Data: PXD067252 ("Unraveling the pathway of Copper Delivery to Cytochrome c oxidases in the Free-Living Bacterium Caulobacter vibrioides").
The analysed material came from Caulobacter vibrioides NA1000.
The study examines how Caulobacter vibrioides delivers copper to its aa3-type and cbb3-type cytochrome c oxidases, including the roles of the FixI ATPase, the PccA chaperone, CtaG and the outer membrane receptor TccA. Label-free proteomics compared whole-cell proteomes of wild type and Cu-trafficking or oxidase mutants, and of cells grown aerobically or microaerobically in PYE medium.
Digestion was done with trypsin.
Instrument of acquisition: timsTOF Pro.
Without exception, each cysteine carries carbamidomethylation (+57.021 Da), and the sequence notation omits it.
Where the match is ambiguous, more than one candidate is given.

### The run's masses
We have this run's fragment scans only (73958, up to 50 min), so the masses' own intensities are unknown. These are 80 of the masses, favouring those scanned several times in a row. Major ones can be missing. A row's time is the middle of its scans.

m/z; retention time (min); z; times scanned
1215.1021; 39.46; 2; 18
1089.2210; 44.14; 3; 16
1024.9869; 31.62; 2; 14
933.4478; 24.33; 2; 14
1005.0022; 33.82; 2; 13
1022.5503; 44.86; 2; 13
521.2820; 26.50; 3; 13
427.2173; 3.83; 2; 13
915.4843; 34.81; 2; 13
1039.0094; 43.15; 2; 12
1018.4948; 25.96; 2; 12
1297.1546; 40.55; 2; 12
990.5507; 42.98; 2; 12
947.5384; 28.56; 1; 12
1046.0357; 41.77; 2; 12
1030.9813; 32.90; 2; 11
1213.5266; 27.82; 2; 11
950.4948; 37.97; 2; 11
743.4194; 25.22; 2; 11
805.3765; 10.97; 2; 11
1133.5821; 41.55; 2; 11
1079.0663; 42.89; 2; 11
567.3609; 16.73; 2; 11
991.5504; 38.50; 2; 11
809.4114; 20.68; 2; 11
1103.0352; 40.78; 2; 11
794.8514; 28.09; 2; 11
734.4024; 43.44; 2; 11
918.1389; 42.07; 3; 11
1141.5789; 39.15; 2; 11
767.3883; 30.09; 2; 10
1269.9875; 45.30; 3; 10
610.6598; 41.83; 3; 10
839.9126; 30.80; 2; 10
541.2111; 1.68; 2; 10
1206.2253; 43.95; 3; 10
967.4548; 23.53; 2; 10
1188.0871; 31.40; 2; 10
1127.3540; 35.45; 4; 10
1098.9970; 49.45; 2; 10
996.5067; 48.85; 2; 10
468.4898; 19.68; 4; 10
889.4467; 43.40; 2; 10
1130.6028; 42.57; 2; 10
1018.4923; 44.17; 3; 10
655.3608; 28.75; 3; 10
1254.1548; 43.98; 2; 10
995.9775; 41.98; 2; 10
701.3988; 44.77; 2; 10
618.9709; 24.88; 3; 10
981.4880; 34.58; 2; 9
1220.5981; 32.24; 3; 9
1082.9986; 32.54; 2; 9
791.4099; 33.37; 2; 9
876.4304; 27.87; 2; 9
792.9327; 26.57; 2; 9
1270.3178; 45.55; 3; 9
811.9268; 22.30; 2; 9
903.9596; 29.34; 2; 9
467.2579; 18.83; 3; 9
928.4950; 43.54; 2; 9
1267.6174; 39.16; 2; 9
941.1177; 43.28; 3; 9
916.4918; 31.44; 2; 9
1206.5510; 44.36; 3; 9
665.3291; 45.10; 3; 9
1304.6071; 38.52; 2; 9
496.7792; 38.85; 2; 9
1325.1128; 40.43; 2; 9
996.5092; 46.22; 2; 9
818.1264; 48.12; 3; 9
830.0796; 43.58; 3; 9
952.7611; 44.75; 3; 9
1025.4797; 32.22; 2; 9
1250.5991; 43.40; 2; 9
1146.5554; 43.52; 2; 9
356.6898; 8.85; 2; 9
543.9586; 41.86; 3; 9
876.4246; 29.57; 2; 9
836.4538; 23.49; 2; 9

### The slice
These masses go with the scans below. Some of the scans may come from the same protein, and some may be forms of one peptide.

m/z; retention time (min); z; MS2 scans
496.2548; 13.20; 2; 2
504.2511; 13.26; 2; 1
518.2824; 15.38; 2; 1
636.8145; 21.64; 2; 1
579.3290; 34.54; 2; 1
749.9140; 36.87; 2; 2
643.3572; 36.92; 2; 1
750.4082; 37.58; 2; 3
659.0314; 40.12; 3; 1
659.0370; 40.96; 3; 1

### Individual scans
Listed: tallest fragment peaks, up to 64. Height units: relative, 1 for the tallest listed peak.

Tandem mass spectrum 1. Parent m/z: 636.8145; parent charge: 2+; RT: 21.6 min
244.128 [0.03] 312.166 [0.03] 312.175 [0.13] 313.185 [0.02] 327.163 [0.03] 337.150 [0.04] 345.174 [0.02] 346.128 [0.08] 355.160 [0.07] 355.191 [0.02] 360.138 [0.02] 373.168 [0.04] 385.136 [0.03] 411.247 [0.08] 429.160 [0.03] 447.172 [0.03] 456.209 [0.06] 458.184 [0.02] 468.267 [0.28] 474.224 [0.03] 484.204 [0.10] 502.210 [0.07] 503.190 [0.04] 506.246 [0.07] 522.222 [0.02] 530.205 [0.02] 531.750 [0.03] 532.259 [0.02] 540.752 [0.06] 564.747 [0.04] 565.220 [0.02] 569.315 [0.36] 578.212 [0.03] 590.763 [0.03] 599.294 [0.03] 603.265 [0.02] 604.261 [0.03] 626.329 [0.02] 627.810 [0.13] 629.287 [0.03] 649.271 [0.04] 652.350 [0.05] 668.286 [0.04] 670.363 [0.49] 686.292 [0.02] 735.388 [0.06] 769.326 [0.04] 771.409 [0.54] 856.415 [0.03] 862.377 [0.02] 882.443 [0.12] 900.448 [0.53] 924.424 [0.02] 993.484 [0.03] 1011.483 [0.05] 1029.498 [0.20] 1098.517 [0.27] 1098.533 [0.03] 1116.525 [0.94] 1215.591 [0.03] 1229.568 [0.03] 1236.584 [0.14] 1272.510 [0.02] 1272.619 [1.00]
Peak assignments: -
Possible sequences: unassigned

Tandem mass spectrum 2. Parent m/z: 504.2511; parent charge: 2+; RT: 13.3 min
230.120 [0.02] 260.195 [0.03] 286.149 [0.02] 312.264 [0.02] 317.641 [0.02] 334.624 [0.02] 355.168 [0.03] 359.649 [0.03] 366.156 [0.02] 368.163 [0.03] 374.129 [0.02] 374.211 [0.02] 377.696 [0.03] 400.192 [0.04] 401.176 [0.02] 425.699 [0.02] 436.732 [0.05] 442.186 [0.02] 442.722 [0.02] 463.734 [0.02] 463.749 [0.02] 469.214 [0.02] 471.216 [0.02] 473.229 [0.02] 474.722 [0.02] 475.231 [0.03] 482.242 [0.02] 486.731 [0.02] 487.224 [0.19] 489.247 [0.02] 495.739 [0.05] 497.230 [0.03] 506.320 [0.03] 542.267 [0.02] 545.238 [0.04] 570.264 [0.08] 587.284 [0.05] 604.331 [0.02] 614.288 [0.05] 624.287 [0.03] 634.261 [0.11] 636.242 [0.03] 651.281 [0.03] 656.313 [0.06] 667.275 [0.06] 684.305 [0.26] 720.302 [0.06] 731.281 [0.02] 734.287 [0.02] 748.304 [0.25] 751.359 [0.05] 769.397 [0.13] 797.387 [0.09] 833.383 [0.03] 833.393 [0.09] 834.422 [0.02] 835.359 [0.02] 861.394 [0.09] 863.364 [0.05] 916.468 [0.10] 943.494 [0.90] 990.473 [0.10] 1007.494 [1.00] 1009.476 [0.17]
Peak assignments:
1007.494 → parent
684.305 → b6-CH4SO
748.304 → b6
487.224 → b4
634.261 → b5
833.393 → a7
861.394 → b7
797.387 → b7-CH4SO
570.264 → b5-CH4SO
495.739 → parent-NH3++
400.192 → b3
833.383 → y7-H2O
260.195 → y2
317.641 → b5++
469.214 → b4-H2O
286.149 → b2
731.281 → b6-NH3
Possible sequences:
1. RENSM(+15.99)NIK, secure

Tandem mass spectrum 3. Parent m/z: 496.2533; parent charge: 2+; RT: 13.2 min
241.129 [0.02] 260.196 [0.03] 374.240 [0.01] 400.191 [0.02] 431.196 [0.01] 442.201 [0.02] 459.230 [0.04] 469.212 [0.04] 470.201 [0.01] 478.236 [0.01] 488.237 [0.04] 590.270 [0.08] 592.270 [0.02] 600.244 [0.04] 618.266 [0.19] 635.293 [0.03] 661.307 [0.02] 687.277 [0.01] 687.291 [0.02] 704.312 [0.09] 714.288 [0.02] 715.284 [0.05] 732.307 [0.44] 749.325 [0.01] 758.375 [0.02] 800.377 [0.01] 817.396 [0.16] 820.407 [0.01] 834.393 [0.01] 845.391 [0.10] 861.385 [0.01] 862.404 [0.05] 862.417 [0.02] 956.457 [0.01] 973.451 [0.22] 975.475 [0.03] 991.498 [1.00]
Compared with scan 2, this peptide measures about 16.00 Da lighter. Recurring here: scan 2's b3 and y2. Moved by the same mass: that scan's b5 to 618.266, b6 to 732.307, b7 to 845.391.
Peak assignments:
991.498 → parent
732.307 → b6
618.266 → b5
817.396 → a7
845.391 → b7
704.312 → a6
590.270 → a5
715.284 → b6-NH3
469.212 → b4-H2O
260.196 → y2
400.191 → b3
714.288 → b6-H2O
374.240 → y3
470.201 → b4-NH3
Possible sequences:
1. RENSMNIK, secure

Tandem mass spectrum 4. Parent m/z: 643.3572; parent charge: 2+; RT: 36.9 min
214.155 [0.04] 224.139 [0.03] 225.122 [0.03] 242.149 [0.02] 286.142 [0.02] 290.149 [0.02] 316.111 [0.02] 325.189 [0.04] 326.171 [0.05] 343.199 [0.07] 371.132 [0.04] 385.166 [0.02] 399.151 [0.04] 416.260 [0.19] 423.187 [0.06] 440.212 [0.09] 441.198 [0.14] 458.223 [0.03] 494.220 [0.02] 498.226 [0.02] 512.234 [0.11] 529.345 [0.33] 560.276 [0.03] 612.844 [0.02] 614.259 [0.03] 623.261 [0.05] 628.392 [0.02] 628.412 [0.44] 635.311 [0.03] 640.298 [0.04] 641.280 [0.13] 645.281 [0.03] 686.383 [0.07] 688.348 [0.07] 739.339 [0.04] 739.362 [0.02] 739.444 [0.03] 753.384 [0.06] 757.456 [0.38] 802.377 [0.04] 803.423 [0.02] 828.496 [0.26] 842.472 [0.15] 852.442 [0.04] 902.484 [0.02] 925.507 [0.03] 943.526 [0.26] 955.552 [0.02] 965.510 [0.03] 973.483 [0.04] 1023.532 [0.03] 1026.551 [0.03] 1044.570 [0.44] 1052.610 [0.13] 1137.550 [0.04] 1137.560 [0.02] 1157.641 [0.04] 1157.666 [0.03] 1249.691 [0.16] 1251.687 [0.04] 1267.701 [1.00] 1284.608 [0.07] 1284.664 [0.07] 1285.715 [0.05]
Peak assignments:
1044.570 → y9
628.412 → y5
757.456 → y6
529.345 → y4
943.526 → y8
828.496 → y7
416.260 → y3
441.198 → b4-NH3
641.280 → b6-NH3
512.234 → b5-NH3
440.212 → b4-H2O
343.199 → b3
1285.715 → parent
326.171 → b3-NH3
214.155 → a2
852.442 → b8-H2O
325.189 → b3-H2O
640.298 → b6-H2O
1157.641 → y10
224.139 → b2-H2O
1026.551 → y9-H2O
739.444 → y6-H2O
458.223 → b4
225.122 → b2-NH3
925.507 → y8-H2O
316.111 → internal DAE
242.149 → b2
739.362 → b7-H2O
Possible sequences:
1. QLTDAEVLQIR, secure

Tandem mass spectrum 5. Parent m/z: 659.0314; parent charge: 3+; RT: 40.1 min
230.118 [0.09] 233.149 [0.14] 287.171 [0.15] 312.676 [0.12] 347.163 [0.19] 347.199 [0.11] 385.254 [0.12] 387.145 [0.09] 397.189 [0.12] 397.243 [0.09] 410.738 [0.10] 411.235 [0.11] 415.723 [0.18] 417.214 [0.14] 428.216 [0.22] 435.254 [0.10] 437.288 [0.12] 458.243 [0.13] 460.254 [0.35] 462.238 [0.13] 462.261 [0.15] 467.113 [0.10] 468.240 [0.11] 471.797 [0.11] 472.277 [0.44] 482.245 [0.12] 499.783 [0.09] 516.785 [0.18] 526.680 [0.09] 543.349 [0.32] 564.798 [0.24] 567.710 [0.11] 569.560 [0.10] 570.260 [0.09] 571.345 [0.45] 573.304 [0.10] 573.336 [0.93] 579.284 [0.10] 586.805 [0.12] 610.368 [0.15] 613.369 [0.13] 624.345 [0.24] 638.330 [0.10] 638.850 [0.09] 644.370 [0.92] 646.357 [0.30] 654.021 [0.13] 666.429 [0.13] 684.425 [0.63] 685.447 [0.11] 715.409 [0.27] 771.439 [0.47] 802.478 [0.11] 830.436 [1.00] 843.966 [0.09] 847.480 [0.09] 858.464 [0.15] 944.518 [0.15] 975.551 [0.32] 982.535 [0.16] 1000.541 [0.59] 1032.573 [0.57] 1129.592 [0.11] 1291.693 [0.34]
Peak assignments:
830.436 → y8
472.277 → b9-H2O++
715.409 → y7
415.723 → y8++
858.464 → b17++
Possible sequences:
1. IVVIDHGQVIADGTPEAIK, uncertain

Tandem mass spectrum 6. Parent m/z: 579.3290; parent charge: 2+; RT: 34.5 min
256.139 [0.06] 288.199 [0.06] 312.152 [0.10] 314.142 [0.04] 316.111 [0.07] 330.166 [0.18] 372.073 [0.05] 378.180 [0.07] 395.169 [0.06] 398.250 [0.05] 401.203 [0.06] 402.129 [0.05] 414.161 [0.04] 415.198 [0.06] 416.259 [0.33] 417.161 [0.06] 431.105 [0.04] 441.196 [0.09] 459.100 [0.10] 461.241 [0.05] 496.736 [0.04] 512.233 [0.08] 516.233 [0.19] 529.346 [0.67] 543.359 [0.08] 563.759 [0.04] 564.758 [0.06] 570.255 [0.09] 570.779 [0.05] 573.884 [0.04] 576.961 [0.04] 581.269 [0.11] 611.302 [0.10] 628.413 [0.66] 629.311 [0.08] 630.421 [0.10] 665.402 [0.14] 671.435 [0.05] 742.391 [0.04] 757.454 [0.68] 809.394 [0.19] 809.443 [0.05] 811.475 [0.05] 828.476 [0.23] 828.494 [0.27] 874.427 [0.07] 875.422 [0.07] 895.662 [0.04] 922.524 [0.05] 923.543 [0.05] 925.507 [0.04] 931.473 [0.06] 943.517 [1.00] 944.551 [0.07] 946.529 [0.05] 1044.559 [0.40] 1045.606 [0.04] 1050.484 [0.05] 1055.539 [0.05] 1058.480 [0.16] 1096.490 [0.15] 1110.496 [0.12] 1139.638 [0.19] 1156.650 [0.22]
Compared with scan 4, the neutral mass is about 128.06 Da lighter. The peaks in common include scan 4's y3, y4, y5, y6, y7, y8 and y9. Moved by the same mass: scan 4's b4 to 330.166 (b3 here).
Peak assignments:
943.517 → y8
757.454 → y6
529.346 → y4
628.413 → y5
1044.559 → y9
416.259 → y3
828.494 → y7
330.166 → b3
312.152 → b3-H2O
611.302 → b6-H2O
512.233 → b5-H2O
629.311 → b6
316.111 → internal DAE
401.203 → b4
288.199 → y2
417.161 → internal TDAE
398.250 → y3-H2O
811.475 → y7-NH3
742.391 → b7
925.507 → y8-H2O
Possible sequences:
1. LTDAEVLQIR, secure

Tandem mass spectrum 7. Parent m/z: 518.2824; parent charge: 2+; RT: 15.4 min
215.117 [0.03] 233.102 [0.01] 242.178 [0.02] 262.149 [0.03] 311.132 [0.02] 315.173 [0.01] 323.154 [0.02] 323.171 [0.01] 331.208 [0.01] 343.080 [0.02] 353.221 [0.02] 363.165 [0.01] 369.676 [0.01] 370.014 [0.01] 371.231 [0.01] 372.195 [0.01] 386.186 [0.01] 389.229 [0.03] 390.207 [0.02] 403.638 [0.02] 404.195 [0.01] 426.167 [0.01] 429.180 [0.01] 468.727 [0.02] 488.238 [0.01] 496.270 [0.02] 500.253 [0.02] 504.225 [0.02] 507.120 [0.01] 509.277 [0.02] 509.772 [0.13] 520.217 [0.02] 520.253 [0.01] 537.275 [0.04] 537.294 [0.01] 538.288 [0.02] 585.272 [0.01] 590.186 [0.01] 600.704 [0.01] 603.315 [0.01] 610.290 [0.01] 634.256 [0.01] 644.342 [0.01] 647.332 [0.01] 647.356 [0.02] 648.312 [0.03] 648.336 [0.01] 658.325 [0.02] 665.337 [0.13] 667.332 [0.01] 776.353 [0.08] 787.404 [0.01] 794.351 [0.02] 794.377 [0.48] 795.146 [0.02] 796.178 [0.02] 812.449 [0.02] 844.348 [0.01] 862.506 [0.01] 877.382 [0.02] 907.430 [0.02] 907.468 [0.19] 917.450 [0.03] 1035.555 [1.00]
Peak assignments:
1035.555 → parent
794.377 → y6
907.468 → y7
509.772 → parent-NH3++
665.337 → y5
776.353 → y6-H2O
537.275 → y4
262.149 → y2
648.312 → y5-NH3
390.207 → y3
353.221 → b3-H2O
509.277 → parent-H2O++
315.173 → b5-NH3++
520.253 → y4-NH3
363.165 → internal FQS
404.195 → internal QFQ
647.332 → y5-H2O
372.195 → y3-H2O
371.231 → b3
Possible sequences:
1. KIEQFQSR, secure

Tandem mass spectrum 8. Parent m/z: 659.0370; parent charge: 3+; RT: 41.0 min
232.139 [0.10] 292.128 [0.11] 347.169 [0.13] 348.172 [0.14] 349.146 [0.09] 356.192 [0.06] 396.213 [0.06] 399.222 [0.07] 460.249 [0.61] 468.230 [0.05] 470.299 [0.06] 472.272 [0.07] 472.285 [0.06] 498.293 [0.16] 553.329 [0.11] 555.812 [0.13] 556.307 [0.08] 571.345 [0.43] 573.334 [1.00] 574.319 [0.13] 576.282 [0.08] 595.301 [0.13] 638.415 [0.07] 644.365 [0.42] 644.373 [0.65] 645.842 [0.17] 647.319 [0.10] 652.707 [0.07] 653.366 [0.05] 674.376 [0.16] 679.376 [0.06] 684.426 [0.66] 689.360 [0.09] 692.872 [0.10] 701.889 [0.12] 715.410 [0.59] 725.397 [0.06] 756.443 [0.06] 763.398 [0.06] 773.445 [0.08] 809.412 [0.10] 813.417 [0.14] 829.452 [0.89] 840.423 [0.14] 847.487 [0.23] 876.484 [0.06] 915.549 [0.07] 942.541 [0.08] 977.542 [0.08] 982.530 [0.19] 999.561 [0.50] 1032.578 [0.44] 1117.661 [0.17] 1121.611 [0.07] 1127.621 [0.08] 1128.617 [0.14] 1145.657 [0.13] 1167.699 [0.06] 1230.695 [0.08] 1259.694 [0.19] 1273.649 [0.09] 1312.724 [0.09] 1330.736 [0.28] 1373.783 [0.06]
Peak assignments:
573.334 → y5
829.452 → y8
684.426 → b6
644.373 → y6
460.249 → y4
715.410 → y7
999.561 → y10
1032.578 → b9
571.345 → b5
1330.736 → b12
847.487 → b7
982.530 → y10-NH3
1259.694 → b11
645.842 → y12++
1117.661 → a10
1128.617 → b10-NH3
1145.657 → b10
347.169 → y3
292.128 → internal YQ
553.329 → b5-H2O
232.139 → y2
692.872 → b13-NH3++
1273.649 → y12-NH3
1312.724 → b12-H2O
556.307 → y5-NH3
1127.621 → y11
942.541 → y9
399.222 → internal LLDG
472.272 → b4
652.707 → parent-H2O+++
470.299 → internal KELV
356.192 → internal GLNA
Possible sequences:
1. TKELVIYQGLNAALLDGR isolated at M+1, probable

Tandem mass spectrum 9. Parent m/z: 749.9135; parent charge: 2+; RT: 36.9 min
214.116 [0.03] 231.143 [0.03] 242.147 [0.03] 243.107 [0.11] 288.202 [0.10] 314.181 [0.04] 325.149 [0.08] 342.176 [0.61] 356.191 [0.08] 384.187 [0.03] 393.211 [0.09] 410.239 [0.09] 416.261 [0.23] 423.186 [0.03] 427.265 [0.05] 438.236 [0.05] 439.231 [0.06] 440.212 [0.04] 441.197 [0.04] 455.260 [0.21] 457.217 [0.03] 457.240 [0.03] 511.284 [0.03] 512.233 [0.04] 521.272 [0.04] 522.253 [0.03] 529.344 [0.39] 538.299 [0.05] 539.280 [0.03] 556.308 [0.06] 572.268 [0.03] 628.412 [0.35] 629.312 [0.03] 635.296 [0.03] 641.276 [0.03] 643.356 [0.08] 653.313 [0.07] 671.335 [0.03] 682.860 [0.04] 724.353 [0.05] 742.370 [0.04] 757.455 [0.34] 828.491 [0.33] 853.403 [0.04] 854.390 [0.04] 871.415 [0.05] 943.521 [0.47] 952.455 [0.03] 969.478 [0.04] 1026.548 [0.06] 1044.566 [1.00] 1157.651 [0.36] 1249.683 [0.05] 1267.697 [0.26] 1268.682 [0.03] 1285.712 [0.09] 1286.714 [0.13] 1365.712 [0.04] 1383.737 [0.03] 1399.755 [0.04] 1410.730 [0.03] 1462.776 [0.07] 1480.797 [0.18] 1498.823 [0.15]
Compared with scan 4, the neutral mass is about 213.11 Da heavier. Recurring here: that scan's y3, y4, y5, y6, y7, y8, y9 and y10. Moved by the same mass: scan 4's b2 to 455.260 (b4 here), b3 to 556.308 (b5 here), b4 to 671.335 (b6 here).
Peak assignments:
1044.566 → y9
342.176 → b3
943.521 → y8
529.344 → y4
1157.651 → y10
628.412 → y5
757.455 → y6
828.491 → y7
1267.697 → y11-H2O
416.261 → y3
455.260 → b4
1498.823 → parent
1286.714 → y11 13C
243.107 → internal NQ
288.202 → y2
1285.712 → y11
325.149 → b3-NH3
643.356 → y11++
356.191 → internal NQL
1026.548 → y9-H2O
556.308 → b5
871.415 → b8
427.265 → a4
538.299 → b5-H2O
438.236 → b4-NH3
854.390 → b8-NH3
1399.755 → y12
314.181 → a3
853.403 → b8-H2O
742.370 → b7
457.240 → internal NQLT
671.335 → b6
214.116 → b2
539.280 → b5-NH3
242.147 → internal QL
1268.682 → y11-NH3
Possible sequences:
1. VNQLTDAEVLQIR, secure

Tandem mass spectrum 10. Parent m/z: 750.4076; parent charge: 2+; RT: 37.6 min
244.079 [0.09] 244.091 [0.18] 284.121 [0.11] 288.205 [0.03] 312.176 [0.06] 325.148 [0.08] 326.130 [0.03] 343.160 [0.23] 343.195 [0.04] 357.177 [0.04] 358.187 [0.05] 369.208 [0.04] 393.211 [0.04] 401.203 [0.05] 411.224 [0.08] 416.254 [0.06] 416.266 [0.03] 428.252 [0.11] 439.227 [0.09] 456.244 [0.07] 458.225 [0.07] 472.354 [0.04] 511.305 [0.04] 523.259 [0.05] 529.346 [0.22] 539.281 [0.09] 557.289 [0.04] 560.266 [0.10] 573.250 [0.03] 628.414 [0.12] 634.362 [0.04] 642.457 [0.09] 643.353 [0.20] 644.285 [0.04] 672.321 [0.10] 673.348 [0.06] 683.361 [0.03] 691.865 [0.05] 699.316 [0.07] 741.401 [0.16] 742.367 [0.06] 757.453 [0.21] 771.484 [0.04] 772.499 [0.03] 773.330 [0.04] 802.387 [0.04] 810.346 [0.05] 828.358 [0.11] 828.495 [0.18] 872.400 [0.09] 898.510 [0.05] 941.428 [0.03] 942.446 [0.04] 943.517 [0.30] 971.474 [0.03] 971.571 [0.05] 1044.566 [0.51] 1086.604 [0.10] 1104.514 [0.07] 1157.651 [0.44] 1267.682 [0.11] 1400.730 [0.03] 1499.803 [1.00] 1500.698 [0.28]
Relative to scan 9, the neutral mass is about 0.99 Da heavier. The peaks in common include scan 9's y4, y5, y6, y7, y8, y9, y10 and y11++. Shifted by that mass: that scan's b3 to 343.160, b4 to 456.244, b5 to 557.289, b6 to 672.321, b8 to 872.400.
Peak assignments:
1499.803 → parent
1044.566 → y9
1157.651 → y10
943.517 → y8
343.160 → b3
529.346 → y4
757.453 → y6
643.353 → y11++
244.091 → internal N(+0.98)Q
828.495 → y7
741.401 → parent-H2O++
628.414 → y5
1267.682 → y11-H2O
428.252 → a4
672.321 → b6
539.281 → b5-H2O
872.400 → b8
325.148 → b3-H2O
458.225 → internal N(+0.98)QLT
456.244 → b4
401.203 → internal LTDA
691.865 → y12-H2O++
634.362 → y11-H2O++
357.177 → internal N(+0.98)QL
343.195 → internal QLT
557.289 → b5
1400.730 → y12
326.130 → b3-NH3
971.474 → b9
288.205 → y2
416.266 → y3
Possible sequences:
1. VN(+0.98)QLTDAEVLQIR, probable

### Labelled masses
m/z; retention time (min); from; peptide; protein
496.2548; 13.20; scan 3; RENSMNIK; rpsM
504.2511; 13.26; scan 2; RENSM(+15.99)NIK; rpsM
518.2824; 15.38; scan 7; KIEQFQSR; Tryptophan halogenase (A0A0H3CDD3)
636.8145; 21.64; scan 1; unknown; -
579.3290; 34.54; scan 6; LTDAEVLQIR; rpsM
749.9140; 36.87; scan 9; VNQLTDAEVLQIR; rpsM
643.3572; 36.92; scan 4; QLTDAEVLQIR; rpsM
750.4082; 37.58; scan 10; VN(+0.98)QLTDAEVLQIR; rpsM
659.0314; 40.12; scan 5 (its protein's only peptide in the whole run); IVVIDHGQVIADGTPEAIK (uncertain); ABC transporter ATP-binding protein (A0A0H3C7K3), if the peptide is right (rests on one peptide)
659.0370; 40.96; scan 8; TKELVIYQGLNAALLDGR isolated at M+1; Vitamin B12 receptor (A0A0H3C7I0)

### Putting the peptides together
- Scans 2, 3, 4, 6, 9 and 10: 4 peptides of Small ribosomal subunit protein uS13 (rpsM, B8H4F6). These scans cover residues 45-57 and 72-79 of its 122 residues.